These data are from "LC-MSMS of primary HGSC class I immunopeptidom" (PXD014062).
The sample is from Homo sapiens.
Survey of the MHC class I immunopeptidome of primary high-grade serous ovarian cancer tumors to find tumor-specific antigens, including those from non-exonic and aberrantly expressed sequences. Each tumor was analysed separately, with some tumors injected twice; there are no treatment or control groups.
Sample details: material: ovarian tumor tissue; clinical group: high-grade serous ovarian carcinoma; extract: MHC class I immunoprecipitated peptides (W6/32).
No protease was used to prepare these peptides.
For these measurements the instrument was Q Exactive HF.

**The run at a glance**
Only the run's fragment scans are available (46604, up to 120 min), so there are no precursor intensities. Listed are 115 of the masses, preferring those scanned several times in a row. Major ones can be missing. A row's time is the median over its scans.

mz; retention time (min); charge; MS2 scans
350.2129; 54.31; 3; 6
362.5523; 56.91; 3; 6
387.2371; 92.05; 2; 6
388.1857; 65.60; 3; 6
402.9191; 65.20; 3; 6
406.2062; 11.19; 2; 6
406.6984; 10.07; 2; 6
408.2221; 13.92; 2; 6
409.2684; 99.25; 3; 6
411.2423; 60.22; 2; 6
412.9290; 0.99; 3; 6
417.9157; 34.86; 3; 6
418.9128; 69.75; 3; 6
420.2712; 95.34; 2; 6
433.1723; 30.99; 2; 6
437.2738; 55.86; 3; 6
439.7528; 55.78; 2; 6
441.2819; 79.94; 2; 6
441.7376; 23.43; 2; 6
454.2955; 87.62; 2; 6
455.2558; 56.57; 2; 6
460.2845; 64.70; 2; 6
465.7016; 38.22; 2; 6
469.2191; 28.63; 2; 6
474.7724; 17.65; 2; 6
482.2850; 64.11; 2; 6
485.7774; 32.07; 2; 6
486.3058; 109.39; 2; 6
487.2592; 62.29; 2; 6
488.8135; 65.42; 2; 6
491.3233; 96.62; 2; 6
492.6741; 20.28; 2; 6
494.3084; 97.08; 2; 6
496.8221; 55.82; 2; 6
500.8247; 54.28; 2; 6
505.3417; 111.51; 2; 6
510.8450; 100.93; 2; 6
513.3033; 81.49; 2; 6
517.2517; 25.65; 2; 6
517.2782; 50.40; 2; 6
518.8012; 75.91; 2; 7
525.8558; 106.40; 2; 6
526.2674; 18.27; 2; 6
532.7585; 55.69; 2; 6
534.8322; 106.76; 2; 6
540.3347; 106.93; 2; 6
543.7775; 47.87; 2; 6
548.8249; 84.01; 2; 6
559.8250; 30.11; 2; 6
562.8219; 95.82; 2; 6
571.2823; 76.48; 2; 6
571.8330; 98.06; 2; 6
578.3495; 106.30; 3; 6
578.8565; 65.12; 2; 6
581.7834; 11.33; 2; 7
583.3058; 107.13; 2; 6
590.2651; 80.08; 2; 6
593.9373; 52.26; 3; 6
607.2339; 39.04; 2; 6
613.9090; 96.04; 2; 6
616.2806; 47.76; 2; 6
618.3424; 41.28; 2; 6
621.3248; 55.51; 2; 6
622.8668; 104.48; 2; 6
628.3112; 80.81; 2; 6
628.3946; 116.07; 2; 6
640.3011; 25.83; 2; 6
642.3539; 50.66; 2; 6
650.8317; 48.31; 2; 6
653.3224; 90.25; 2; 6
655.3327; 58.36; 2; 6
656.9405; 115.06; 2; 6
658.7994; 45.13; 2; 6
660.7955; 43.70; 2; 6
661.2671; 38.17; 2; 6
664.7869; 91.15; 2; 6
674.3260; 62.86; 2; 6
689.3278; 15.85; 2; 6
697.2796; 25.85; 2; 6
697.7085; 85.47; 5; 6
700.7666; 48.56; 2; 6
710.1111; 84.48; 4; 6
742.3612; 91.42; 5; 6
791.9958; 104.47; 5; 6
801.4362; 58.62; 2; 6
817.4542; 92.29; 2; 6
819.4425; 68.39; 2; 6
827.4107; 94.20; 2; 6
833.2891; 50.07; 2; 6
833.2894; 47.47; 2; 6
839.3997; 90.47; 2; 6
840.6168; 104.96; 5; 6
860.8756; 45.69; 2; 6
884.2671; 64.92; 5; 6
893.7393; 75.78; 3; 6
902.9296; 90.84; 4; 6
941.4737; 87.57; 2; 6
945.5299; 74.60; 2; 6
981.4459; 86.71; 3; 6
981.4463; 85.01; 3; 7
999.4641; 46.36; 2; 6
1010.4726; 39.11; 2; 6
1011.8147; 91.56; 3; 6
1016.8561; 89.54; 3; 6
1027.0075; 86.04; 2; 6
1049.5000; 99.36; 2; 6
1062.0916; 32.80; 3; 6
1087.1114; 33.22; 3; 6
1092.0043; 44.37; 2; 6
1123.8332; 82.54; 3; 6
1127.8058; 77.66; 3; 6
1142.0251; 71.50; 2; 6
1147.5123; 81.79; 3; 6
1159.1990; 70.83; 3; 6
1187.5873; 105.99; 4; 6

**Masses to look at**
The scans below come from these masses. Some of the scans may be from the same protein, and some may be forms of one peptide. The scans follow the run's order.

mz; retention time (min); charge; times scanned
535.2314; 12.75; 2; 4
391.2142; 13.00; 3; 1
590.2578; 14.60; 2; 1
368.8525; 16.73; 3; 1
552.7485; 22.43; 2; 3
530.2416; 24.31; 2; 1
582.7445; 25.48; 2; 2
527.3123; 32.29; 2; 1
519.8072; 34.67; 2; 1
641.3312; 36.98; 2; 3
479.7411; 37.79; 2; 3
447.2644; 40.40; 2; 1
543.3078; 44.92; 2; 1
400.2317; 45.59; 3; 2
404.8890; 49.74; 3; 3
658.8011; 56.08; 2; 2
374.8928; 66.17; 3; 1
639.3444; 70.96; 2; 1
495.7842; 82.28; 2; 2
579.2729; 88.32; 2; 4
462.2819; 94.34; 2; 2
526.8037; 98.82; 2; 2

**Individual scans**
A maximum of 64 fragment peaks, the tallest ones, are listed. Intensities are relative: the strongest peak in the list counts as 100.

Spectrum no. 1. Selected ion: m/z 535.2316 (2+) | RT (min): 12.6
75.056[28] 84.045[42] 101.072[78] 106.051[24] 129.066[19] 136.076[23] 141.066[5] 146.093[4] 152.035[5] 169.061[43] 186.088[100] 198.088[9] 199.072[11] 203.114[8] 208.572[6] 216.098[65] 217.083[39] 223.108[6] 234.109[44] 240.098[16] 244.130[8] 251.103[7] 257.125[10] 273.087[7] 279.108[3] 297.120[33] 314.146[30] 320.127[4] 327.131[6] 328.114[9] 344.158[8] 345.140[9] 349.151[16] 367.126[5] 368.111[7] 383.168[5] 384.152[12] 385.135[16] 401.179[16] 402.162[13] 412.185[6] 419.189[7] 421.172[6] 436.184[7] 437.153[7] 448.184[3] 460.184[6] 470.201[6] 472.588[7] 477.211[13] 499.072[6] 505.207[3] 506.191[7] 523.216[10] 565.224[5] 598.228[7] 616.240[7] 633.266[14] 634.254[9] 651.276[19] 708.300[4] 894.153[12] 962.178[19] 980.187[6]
Marked peaks: 84.045 [imm(Q-NH3)], 101.072 [imm(Q)], 106.051 [y1], 136.076 [imm(Y)], 169.061 [b2-NH3], 186.088 [b2], 216.098 [y2-H2O], 217.083 [y2-NH3], 223.108 [int. SY-CO], 234.109 [y2], 251.103 [int. SY], 257.125 [int. QQ], 297.120 [b3-NH3], 314.146 [b3], 344.158 [y3-H2O], 345.140 [y3-NH3], 349.151 [int. YGQ], 383.168 [b4-H2O], 384.152 [b4-NH3], 401.179 [b4], 402.162 [y4-NH3], 419.189 [y4], 436.184 [int. SYGQ], 470.201 [b5-H2O], 477.211 [int. YGQQ], 565.224 [y5-NH3], 633.266 [b6-H2O], 634.254 [b6-NH3], 651.276 [b6], 708.300 [b7]
Top candidate: GQQSSYGQQS
Conf.: almost certain
Could also be: none found
Source protein: RNA-binding protein EWS (EWSR1, Q01844)

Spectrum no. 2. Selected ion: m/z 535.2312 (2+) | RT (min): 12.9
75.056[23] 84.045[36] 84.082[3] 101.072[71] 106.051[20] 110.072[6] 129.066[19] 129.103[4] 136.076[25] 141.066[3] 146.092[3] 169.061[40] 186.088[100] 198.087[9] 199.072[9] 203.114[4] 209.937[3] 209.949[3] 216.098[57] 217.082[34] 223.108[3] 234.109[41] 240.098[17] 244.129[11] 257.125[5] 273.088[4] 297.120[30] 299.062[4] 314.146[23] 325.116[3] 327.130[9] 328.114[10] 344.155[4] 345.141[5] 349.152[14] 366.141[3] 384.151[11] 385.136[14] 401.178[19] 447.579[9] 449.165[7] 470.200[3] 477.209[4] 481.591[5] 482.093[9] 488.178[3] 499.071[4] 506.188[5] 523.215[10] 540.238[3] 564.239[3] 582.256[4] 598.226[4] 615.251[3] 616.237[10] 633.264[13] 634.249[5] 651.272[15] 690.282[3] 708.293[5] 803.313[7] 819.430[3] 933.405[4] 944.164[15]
Same precursor as scan 1 and at about the same time. The peaks in common include scan 1's b2, b3, b4, b6, b7, y1 and y2.
Marked peaks: 84.045 [imm(Q-NH3)], 101.072 [imm(Q)], 106.051 [y1], 136.076 [imm(Y)], 169.061 [b2-NH3], 186.088 [b2], 216.098 [y2-H2O], 217.082 [y2-NH3], 234.109 [y2], 257.125 [int. QQ], 297.120 [b3-NH3], 314.146 [b3], 344.155 [y3-H2O], 345.141 [y3-NH3], 349.152 [int. YGQ], 384.151 [b4-NH3], 401.178 [b4], 470.200 [b5-H2O], 477.209 [int. YGQQ], 564.239 [y5-H2O], 582.256 [y5], 633.264 [b6-H2O], 634.249 [b6-NH3], 651.272 [b6], 690.282 [b7-H2O], 708.293 [b7]
Top candidate: GQQSSYGQQS
Conf.: almost certain
Could also be: none found
Source protein: RNA-binding protein EWS (EWSR1, Q01844)

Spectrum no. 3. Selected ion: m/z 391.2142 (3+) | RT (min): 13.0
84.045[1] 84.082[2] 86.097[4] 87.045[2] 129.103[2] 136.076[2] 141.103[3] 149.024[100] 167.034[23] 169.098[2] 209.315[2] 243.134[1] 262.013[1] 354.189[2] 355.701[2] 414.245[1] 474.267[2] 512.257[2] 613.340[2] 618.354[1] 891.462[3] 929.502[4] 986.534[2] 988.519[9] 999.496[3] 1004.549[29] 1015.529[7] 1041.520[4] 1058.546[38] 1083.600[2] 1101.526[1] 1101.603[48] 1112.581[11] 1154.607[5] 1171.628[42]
Marked peaks: -
Top candidate: no peptide assigned

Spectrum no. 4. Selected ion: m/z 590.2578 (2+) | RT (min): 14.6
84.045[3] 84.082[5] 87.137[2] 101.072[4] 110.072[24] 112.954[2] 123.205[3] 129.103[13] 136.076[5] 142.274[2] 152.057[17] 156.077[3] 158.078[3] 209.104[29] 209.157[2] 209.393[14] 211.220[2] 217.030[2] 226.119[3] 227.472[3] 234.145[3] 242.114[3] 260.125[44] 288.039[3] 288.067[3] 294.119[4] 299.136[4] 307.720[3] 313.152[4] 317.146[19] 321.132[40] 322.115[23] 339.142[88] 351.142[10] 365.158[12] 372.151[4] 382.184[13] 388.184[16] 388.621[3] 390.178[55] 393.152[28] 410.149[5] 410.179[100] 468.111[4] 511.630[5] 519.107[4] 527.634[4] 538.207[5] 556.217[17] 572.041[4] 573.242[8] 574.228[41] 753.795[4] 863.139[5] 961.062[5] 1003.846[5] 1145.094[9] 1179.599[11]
Marked peaks: -
Top candidate: not identified

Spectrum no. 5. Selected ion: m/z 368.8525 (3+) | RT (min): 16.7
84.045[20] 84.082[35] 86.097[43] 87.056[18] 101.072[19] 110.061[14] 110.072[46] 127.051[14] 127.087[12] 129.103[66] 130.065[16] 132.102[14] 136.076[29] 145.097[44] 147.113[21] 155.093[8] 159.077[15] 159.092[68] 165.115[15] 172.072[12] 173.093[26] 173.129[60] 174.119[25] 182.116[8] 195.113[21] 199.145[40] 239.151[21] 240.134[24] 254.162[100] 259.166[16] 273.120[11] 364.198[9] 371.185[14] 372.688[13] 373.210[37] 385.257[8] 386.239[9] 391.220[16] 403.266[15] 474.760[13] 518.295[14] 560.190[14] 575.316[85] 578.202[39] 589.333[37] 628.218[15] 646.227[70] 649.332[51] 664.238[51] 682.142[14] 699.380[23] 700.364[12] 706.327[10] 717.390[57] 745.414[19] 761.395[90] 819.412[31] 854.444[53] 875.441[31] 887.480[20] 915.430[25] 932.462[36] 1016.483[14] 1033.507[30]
Marked peaks: 84.045 [imm(Q-NH3)], 84.082 [imm(K-NH3)], 87.056 [imm(N)], 101.072 [imm(Q)], 129.103 [y1-H2O], 145.097 [a2], 147.113 [y1], 159.092 [imm(W)], 173.093 [b2], 273.120 [int. TGN], 372.688 [y6-NH3 2+], 385.257 [y3-H2O], 386.239 [y3-NH3], 403.266 [y3], 518.295 [y4], 575.316 [y5], 761.395 [y6], 875.441 [y7], 915.430 [y8-NH3], 932.462 [y8], 1016.483 [y9-NH3], 1033.507 [y9]
Top candidate: ATGNWGDQKK
Conf.: almost certain
Could also be: none found
Source protein: DNA-directed RNA polymerase II subunit RPB2 (POLR2B, P30876)

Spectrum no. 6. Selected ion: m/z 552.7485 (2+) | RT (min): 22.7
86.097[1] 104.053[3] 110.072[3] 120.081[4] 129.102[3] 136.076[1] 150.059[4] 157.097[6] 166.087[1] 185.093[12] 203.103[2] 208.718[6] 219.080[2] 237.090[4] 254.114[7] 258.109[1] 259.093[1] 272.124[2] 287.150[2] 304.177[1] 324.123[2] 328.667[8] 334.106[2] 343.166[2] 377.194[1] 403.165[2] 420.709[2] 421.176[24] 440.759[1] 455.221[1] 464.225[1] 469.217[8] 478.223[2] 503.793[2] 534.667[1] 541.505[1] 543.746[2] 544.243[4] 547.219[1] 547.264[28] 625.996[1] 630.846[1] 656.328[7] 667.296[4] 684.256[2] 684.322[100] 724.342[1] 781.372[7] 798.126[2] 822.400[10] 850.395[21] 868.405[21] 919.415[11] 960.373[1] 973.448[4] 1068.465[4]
Marked peaks: 104.053 [imm(M)], 110.072 [imm(H)], 120.081 [imm(F)], 150.059 [y1], 157.097 [int. PS-CO], 185.093 [int. PS], 219.080 [y2-H2O], 237.090 [y2], 254.114 [int. PSS-H2O], 272.124 [int. PSS], 287.150 [b2-NH3], 304.177 [b2], 324.123 [y3], 403.165 [y4-H2O], 421.176 [y4], 469.217 [b8-H2O 2+], 478.223 [b8 2+], 543.746 [precursor-H2O 2+], 547.264 [b4], 656.328 [a5], 667.296 [b5-NH3], 684.322 [b5], 781.372 [b6], 850.395 [b7-H2O], 868.405 [b7]
Top candidate: FRQDHPSSM
Conf.: almost certain
Could also be: none found
Source protein: RNA-binding protein EWS (EWSR1, Q01844)

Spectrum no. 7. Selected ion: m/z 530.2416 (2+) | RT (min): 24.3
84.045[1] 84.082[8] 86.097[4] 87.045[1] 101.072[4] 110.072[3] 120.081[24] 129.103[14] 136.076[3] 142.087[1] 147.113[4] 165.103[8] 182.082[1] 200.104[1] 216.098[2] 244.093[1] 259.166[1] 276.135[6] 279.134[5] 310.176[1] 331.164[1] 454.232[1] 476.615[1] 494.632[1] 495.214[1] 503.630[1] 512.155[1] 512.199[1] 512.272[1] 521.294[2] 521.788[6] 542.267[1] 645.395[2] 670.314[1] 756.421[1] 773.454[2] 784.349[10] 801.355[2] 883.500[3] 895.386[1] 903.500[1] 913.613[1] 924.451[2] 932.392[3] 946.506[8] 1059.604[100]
Marked peaks: 84.045 [imm(E-H2O)], 84.082 [imm(K-NH3)], 101.072 [imm(Q)], 120.081 [imm(F)], 136.076 [imm(Y)], 182.082 [y1], 276.135 [b2], 310.176 [y2], 454.232 [y4], 784.349 [y7], 895.386 [y8-NH3]
Top candidate: FQNESGSKY
Conf.: almost certain
Could also be: none found
Source protein: Serine/threonine-protein kinase D3 (PRKD3, O94806)

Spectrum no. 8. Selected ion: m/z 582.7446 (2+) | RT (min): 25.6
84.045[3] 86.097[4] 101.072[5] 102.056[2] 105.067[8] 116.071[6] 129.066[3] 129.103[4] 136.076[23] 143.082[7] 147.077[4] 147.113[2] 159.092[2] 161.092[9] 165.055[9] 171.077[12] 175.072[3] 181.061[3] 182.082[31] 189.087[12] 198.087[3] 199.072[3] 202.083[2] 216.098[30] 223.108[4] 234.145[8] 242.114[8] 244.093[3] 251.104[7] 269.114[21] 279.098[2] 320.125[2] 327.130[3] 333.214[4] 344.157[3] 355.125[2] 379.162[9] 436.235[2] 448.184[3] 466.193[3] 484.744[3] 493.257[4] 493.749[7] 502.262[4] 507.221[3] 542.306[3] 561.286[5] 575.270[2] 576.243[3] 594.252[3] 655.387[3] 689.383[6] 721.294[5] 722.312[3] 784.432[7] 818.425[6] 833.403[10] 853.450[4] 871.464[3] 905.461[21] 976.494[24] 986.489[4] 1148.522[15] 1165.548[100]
Marked peaks: 84.045 [imm(Q-NH3)], 101.072 [imm(Q)], 136.076 [imm(Y)], 182.082 [y1], 198.087 [b2-H2O], 199.072 [b2-NH3], 216.098 [b2], 251.104 [y2-H2O], 269.114 [y2], 344.157 [int. SQQ], 379.162 [b3], 448.184 [b4-H2O], 466.193 [b4], 507.221 [int. QYSQ], 576.243 [b5-H2O], 594.252 [b5], 722.312 [b6]
Top candidate: SQYSQQSSSY
Conf.: almost certain
Could also be: none found
Source protein: RNA-binding protein EWS (EWSR1, Q01844)

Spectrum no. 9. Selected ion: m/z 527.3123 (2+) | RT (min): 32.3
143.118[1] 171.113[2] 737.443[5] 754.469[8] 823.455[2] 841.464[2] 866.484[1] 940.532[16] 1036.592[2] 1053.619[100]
Marked peaks: 143.118 [a2], 171.113 [b2], 737.443 [y6-NH3], 754.469 [y6], 823.455 [b7], 866.484 [y7-NH3], 1053.619 [precursor]
Top candidate: VAEPNRRVL
Conf.: highly likely
Could also be: none found
Source protein: Leucine-rich repeat-containing protein 41 (LRRC41, Q15345)

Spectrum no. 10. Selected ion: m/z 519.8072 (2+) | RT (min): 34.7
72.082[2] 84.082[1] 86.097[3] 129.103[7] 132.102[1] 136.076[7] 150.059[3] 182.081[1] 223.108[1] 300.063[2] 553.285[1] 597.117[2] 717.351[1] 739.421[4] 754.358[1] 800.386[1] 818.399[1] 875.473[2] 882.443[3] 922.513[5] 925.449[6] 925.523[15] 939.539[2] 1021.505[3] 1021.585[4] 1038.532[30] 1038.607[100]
Marked peaks: 72.082 [imm(V)], 86.097 [imm(L/I)], 132.102 [y1], 739.421 [b6], 922.513 [y8-NH3], 939.539 [y8], 1038.607 [precursor]
Top candidate: VPRTERPAL
Conf.: highly likely
Could also be: none found
Source protein: Calcineurin-binding protein cabin-1 (CABIN1, Q9Y6J0)

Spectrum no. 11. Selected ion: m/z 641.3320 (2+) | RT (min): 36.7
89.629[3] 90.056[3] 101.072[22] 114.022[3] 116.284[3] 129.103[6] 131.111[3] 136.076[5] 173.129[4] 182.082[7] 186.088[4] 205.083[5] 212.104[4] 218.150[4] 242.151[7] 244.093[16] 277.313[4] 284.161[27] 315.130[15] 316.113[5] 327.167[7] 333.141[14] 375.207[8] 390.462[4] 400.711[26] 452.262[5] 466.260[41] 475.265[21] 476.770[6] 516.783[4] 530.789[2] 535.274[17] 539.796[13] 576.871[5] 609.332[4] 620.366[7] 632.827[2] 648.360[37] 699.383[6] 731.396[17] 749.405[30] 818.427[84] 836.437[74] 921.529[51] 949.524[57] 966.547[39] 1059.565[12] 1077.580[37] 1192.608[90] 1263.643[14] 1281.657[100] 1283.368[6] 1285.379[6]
Marked peaks: 90.056 [y1], 101.072 [imm(Q)], 205.083 [y2], 242.151 [int. LQ], 244.093 [int. QD], 315.130 [y3-H2O], 316.113 [y3-NH3], 333.141 [y3], 375.207 [b7 2+], 466.260 [b9-H2O 2+], 475.265 [b9 2+], 535.274 [b5], 620.366 [a6], 648.360 [b6], 731.396 [b7-H2O], 749.405 [b7], 818.427 [b8-H2O], 836.437 [b8], 921.529 [a9], 949.524 [b9], 1059.565 [b10-H2O], 1077.580 [b10], 1192.608 [b11], 1281.657 [precursor]
Top candidate: SPRGHLTSLQDA
Conf.: almost certain
Could also be: none found
Source protein: Chaperone Ric-8A (RIC8A, Q9NPQ8)

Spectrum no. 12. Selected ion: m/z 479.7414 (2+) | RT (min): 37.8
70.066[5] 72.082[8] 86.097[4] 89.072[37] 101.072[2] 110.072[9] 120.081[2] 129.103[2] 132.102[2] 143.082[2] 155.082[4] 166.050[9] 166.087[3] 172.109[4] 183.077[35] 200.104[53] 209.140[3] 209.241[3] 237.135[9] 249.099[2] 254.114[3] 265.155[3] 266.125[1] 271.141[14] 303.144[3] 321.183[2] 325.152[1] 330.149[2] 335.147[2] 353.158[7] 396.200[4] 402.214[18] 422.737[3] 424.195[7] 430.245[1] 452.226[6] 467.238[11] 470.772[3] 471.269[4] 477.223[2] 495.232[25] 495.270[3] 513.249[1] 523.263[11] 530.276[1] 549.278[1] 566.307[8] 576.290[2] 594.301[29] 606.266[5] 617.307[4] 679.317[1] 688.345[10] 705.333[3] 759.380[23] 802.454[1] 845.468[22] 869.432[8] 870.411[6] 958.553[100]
Marked peaks: 72.082 [imm(V)], 101.072 [imm(Q)], 110.072 [imm(H)], 120.081 [imm(F)], 166.087 [y1], 172.109 [a2], 183.077 [b2-NH3], 200.104 [b2], 254.114 [b3-NH3], 265.155 [y2], 271.141 [b3], 325.152 [b4-NH3], 335.147 [int. SQH-H2O], 353.158 [int. SQH], 402.214 [y3], 424.195 [int. ASQH], 452.226 [int. SQHV], 513.249 [y4-NH3], 530.276 [y4], 617.307 [y5], 688.345 [y6], 759.380 [y7], 869.432 [y8-H2O], 870.411 [y8-NH3]
Top candidate: AQAASQHVF
Conf.: almost certain
Could also be: none found
Source protein: Exosome complex component RRP46 (EXOSC5, Q9NQT4)

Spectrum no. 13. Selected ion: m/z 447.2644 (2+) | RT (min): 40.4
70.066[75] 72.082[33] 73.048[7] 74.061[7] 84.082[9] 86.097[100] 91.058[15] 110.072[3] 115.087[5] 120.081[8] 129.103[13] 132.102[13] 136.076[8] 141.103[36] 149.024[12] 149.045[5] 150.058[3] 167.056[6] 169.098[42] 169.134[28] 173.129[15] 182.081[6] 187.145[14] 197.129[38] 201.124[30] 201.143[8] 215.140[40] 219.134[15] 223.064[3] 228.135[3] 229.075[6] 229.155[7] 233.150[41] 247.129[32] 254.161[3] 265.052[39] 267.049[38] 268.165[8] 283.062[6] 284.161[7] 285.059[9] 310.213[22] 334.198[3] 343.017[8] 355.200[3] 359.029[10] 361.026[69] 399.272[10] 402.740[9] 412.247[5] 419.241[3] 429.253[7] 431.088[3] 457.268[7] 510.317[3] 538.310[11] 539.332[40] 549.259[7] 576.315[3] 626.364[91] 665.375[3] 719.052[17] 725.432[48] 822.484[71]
Marked peaks: 70.066 [imm(P)], 72.082 [imm(V)], 86.097 [imm(L/I)], 132.102 [y1], 141.103 [a2], 169.098 [b2], 169.134 [int. PV-CO], 197.129 [int. PV], 254.161 [int. PR], 268.165 [b3], 284.161 [int. PVS], 355.200 [b4], 402.740 [y8-H2O 2+], 539.332 [y5], 626.364 [y6], 725.432 [y7], 822.484 [y8]
Top candidate: APVSPRPGL
Conf.: highly likely
Could also be: none found
Source protein: Arrestin domain-containing protein 1 (ARRDC1, Q8N5I2)

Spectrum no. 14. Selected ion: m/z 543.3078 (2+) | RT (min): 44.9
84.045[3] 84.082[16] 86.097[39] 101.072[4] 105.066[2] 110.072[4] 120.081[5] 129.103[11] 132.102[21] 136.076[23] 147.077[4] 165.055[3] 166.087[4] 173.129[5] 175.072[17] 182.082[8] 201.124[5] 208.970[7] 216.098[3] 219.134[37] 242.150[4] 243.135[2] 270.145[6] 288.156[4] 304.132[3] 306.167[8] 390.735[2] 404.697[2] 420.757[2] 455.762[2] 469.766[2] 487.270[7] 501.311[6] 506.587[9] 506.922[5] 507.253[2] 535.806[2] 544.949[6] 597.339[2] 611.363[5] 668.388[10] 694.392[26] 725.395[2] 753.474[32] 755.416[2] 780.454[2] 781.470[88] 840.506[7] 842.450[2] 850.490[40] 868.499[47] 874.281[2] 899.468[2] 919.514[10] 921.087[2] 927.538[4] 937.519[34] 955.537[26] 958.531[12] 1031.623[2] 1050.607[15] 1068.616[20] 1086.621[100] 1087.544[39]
Marked peaks: -
Top candidate: no reliable match
Seems to contain ions of: KPRSAAGLSSL (2+, m/z 543.82): 132.102 [y1], 219.134 [y2], 306.167 [y3], 611.363 [b6], 668.388 [b7], 781.470 [b8], 868.499 [b9], 955.537 [b10], 958.531 [y10]

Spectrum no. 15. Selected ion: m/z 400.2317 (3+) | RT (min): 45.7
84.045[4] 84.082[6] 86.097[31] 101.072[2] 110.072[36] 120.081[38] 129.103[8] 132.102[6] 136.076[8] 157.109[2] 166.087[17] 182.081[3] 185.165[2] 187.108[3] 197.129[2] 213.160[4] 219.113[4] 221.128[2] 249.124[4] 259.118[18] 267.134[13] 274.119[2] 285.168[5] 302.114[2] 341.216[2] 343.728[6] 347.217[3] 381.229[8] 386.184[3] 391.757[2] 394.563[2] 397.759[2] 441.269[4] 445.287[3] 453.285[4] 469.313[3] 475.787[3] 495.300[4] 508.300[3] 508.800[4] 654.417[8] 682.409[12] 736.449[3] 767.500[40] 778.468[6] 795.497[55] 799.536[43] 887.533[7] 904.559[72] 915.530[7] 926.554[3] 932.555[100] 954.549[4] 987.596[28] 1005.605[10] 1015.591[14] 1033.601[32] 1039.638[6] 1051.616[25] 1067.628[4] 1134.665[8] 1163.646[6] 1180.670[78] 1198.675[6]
Marked peaks: 84.045 [imm(Q-NH3)], 86.097 [imm(L/I)], 101.072 [imm(Q)], 110.072 [imm(H)], 120.081 [imm(F)], 166.087 [y1], 249.124 [y2-H2O], 267.134 [y2], 285.168 [b2], 386.184 [y3-H2O], 441.269 [b3], 508.300 [b8-H2O 2+], 654.417 [a5], 682.409 [b5], 767.500 [a6], 778.468 [b6-NH3], 795.497 [b6], 904.559 [a7], 915.530 [b7-NH3], 932.555 [b7], 1005.605 [a8], 1015.591 [b8-H2O], 1033.601 [b8], 1198.675 [precursor]
Top candidate: RQRQLIHTF
Conf.: almost certain
Could also be: none found
Source protein: DmX-like protein 2 (DMXL2, Q8TDJ6)

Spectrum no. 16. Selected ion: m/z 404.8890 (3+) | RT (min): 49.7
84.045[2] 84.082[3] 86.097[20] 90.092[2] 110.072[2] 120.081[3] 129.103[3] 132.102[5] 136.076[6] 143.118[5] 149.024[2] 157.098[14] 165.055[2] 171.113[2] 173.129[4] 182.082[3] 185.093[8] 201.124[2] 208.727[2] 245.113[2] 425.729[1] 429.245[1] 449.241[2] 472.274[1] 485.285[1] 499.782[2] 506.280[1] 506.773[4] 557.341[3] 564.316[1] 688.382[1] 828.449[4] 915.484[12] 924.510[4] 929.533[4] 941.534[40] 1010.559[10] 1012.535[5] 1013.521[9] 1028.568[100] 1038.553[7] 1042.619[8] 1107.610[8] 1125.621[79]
Marked peaks: 86.097 [imm(L/I)], 132.102 [y1], 157.098 [a2], 185.093 [b2], 506.280 [y9-NH3 2+], 557.341 [y5], 688.382 [y6], 924.510 [y8-NH3], 941.534 [y8], 1010.559 [y9-H2O], 1028.568 [y9], 1107.610 [y10-H2O], 1125.621 [y10]
Top candidate: SPSPRMPRATL
Conf.: almost certain
Could also be: none found
Source protein: TOM1-like protein 1 (TOM1L1, O75674)

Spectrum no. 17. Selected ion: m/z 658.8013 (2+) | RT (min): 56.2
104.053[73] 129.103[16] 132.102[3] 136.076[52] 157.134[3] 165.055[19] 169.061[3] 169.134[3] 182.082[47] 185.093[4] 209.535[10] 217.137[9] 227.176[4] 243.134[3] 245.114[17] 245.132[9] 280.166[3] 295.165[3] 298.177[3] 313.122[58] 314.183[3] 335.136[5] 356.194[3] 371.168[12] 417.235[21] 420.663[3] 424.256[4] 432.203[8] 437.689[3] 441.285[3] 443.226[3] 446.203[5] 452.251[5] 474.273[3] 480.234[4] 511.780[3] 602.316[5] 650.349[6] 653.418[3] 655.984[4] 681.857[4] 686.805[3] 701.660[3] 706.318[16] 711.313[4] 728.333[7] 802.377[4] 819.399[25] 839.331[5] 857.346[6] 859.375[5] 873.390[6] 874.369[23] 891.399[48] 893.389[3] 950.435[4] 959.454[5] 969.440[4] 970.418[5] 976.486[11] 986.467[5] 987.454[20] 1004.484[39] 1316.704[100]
Marked peaks: 104.053 [imm(M)], 136.076 [imm(Y)], 169.061 [b2-NH3], 182.082 [y1], 217.137 [int. IM-CO], 245.132 [int. IM], 313.122 [y2], 314.183 [b3], 335.136 [int. GNY], 437.689 [b8-NH3 2+], 443.226 [b4], 446.203 [b8 2+], 711.313 [b7-NH3], 728.333 [b7], 857.346 [y7-NH3], 873.390 [b8-H2O], 891.399 [b8], 976.486 [a9], 986.467 [b9-H2O], 987.454 [b9-NH3], 1004.484 [b9]
Top candidate: GQKENGNYIMY
Conf.: almost certain
Could also be: none found
Source protein: Disintegrin and metalloproteinase domain-containing protein 10 (ADAM10, O14672)

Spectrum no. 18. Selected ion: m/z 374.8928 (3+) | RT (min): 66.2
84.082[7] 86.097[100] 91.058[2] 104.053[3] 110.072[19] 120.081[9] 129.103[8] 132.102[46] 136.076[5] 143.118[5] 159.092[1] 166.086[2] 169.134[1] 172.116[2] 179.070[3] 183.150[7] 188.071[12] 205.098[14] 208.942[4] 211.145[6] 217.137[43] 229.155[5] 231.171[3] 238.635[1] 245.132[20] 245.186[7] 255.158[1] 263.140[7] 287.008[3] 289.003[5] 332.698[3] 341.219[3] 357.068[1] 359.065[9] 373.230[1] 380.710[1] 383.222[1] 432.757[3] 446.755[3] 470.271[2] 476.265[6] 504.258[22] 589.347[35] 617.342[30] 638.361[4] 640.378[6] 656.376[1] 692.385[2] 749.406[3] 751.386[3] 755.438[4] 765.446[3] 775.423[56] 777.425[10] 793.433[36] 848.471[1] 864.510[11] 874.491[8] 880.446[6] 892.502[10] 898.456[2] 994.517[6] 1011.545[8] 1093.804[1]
Marked peaks: 86.097 [imm(L/I)], 110.072 [imm(H)], 132.102 [y1], 231.171 [y2], 446.755 [b8 2+], 656.376 [int. PRTSIT], 692.385 [b6], 775.423 [b7-H2O], 793.433 [b7], 864.510 [a8], 874.491 [b8-H2O], 892.502 [b8]
Top candidate: HPRTSITVVL
Conf.: highly likely
Could also be: none found
Source protein: Exosome complex component RRP46 (EXOSC5, Q9NQT4)

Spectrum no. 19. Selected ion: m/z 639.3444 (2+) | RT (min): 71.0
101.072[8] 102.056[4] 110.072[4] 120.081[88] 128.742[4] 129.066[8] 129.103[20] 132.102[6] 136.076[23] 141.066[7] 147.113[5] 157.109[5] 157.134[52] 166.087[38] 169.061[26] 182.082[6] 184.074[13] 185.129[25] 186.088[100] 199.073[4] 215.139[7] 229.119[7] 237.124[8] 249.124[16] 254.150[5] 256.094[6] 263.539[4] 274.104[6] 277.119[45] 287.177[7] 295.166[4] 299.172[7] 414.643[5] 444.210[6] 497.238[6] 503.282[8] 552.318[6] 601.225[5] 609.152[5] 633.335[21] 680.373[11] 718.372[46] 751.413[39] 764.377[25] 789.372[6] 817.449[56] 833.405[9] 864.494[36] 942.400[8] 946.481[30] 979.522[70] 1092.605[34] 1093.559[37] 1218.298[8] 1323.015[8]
Marked peaks: 101.072 [imm(Q)], 136.076 [imm(Y)], 169.061 [b2-NH3], 182.082 [y1], 186.088 [b2], 295.166 [y2], 299.172 [b3], 552.318 [y4], 680.373 [y5], 751.413 [y6], 864.494 [y7], 979.522 [y8], 1092.605 [y9]
Top candidate: GQLDLAQRTLY
Conf.: almost certain
Could also be: none found
Source protein: Zinc finger protein 805 (ZNF805, Q5CZA5) (or a close relative)

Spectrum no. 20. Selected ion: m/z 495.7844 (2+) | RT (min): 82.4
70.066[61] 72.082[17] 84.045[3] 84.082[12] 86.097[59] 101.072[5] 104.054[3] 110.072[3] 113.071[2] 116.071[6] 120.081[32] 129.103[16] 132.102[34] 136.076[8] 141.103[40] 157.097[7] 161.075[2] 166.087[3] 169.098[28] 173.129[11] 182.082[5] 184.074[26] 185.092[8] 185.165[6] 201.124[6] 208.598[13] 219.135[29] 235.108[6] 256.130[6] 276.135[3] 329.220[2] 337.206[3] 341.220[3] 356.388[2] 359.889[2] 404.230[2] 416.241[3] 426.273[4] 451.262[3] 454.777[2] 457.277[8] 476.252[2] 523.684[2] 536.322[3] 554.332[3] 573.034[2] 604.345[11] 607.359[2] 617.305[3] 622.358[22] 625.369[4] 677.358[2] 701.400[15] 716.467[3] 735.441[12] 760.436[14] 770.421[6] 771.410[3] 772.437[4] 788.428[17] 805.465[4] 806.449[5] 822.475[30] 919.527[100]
Marked peaks: 70.066 [imm(P)], 84.045 [imm(Q-NH3)], 84.082 [imm(K-NH3)], 86.097 [imm(L/I)], 101.072 [imm(Q)], 120.081 [imm(F)], 132.102 [y1], 141.103 [a2], 157.097 [int. PS-CO], 169.098 [b2], 185.092 [int. PS], 201.124 [y2-H2O], 219.135 [y2], 235.108 [int. FS], 256.130 [b3], 276.135 [int. QF], 329.220 [int. SLK], 404.230 [int. KQF], 426.273 [int. PSLK], 451.262 [y8-H2O 2+], 457.277 [int. SLKQ], 476.252 [y4-H2O], 554.332 [int. PSLKQ], 604.345 [y5-H2O], 607.359 [b6-H2O], 622.358 [y5], 625.369 [b6], 701.400 [int. PSLKQF], 735.441 [y6], 772.437 [b7], 822.475 [y7], 919.527 [y8]
Top candidate: APSLKQFSL
Conf.: almost certain
Could also be: none found
Source protein: Gamma-tubulin complex component 4 (TUBGCP4, Q9UGJ1)

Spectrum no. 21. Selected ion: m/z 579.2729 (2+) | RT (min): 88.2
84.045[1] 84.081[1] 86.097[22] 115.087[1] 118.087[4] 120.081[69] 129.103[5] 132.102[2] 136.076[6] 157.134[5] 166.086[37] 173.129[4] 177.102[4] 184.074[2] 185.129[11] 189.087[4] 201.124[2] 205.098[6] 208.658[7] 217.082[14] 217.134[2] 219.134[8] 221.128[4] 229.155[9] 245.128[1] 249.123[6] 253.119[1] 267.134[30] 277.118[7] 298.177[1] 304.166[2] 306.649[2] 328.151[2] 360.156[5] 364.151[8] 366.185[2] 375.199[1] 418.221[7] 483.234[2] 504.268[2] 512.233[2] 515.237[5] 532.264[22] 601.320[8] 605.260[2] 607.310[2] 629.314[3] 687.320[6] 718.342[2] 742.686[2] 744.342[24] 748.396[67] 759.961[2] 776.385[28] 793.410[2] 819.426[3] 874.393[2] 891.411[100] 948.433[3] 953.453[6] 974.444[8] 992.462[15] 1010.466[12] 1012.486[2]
Marked peaks: 120.081 [imm(F)], 166.086 [y1], 177.102 [a2], 189.087 [int. DT-CO], 205.098 [b2], 217.082 [int. DT], 217.134 [int. PF-CO], 245.128 [int. PF], 249.123 [y2-H2O], 267.134 [y2], 306.649 [b6-NH3 2+], 360.156 [int. PFD], 364.151 [y3-H2O], 418.221 [b4], 504.268 [a5], 515.237 [b5-NH3], 532.264 [b5], 601.320 [a6], 629.314 [b6], 776.385 [b7], 874.393 [b8-NH3], 891.411 [b8], 953.453 [y8], 974.444 [b9-H2O], 992.462 [b9], 1010.466 [y9]
Top candidate: FGGRNPFDTF
Conf.: almost certain
Could also be: none found
Source protein: DnaJ homolog subfamily B member 1 (DNAJB1, P25685)

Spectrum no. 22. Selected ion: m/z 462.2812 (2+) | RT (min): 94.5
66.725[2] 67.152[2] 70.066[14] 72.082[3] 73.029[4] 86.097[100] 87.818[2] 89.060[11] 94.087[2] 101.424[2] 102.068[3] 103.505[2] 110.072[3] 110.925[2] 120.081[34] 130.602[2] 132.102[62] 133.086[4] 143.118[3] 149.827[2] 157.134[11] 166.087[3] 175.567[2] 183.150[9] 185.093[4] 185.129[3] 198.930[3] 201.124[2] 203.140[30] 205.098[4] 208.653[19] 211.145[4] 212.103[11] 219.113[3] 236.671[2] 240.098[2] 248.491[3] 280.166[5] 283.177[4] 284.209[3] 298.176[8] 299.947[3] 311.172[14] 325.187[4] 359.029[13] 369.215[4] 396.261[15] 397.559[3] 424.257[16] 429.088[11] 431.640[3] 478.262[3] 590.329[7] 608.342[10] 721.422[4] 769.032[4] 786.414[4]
Marked peaks: 70.066 [imm(P)], 72.082 [imm(V)], 86.097 [imm(L/I)], 132.102 [y1], 183.150 [a2], 185.093 [int. PS], 185.129 [y2-H2O], 201.124 [int. SI], 203.140 [y2], 211.145 [b2], 212.103 [int. PN], 280.166 [int. PSI-H2O], 298.176 [int. PSI], 311.172 [int. PNV], 325.187 [b3], 369.215 [int. PSIA], 396.261 [a4], 424.257 [b4], 590.329 [b6-H2O], 608.342 [b6], 721.422 [b7]
Top candidate: LPNVPSIAL
Conf.: almost certain
Could also be: none found
Source protein: Charged multivesicular body protein 4b (CHMP4B, Q9H444) (or a close relative)

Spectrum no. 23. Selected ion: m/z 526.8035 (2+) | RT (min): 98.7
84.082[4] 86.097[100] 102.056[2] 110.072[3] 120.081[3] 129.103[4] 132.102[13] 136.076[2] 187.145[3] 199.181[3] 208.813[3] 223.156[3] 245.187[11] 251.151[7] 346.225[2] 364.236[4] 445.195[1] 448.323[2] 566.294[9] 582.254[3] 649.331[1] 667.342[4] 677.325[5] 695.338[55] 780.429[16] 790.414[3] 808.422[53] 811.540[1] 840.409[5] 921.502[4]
Marked peaks: 86.097 [imm(L/I)], 102.056 [imm(E)], 110.072 [imm(H)], 132.102 [y1], 223.156 [a2], 245.187 [y2], 251.151 [b2], 346.225 [b3-H2O], 364.236 [b3], 445.195 [int. LSDE], 566.294 [b5], 667.342 [a6], 677.325 [b6-H2O], 695.338 [b6], 780.429 [a7], 790.414 [b7-H2O], 808.422 [b7], 921.502 [b8]
Top candidate: HLLSDELLL
Conf.: almost certain
Could also be: none found
Source protein: F-box/LRR-repeat protein 3 (FBXL3, Q9UKT7)

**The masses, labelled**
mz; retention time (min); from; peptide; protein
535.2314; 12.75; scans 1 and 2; GQQSSYGQQS; EWSR1
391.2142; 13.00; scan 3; unlabelled; -
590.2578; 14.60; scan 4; unlabelled; -
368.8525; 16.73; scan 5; ATGNWGDQKK; POLR2B
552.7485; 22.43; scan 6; FRQDHPSSM; EWSR1
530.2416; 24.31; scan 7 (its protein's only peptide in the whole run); FQNESGSKY; PRKD3 (rests on one peptide)
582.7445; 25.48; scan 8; SQYSQQSSSY; EWSR1
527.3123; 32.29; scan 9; VAEPNRRVL; LRRC41
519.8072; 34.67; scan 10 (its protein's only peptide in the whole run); VPRTERPAL; CABIN1 (rests on one peptide)
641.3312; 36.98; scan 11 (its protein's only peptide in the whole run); SPRGHLTSLQDA; RIC8A (rests on one peptide)
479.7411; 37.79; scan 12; AQAASQHVF; EXOSC5
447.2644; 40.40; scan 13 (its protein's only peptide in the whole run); APVSPRPGL; ARRDC1 (rests on one peptide)
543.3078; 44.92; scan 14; unlabelled; -
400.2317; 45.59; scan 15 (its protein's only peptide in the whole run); RQRQLIHTF; DMXL2 (rests on one peptide)
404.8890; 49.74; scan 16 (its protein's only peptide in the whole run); SPSPRMPRATL; TOM1L1 (rests on one peptide)
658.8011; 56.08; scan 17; GQKENGNYIMY; ADAM10
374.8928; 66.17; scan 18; HPRTSITVVL; EXOSC5
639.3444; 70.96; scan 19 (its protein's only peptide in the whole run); GQLDLAQRTLY; ZNF805 (or a close relative) (rests on one peptide)
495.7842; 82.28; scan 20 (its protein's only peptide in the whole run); APSLKQFSL; TUBGCP4 (rests on one peptide)
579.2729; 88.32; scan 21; FGGRNPFDTF; DNAJB1
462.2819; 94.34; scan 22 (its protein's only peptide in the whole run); LPNVPSIAL; CHMP4B (or a close relative) (rests on one peptide)
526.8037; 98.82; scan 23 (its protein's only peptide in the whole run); HLLSDELLL; FBXL3 (rests on one peptide)

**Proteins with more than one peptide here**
- Scans 1, 2, 6 and 8: 3 peptides of RNA-binding protein EWS (EWSR1, Q01844). These scans cover residues 221-230, 252-261 and 267-275 of its 656 residues.
- Scans 12 and 18: 2 peptides of Exosome complex component RRP46 (EXOSC5, Q9NQT4). These scans cover residues 111-120 and 213-221 of its 235 residues.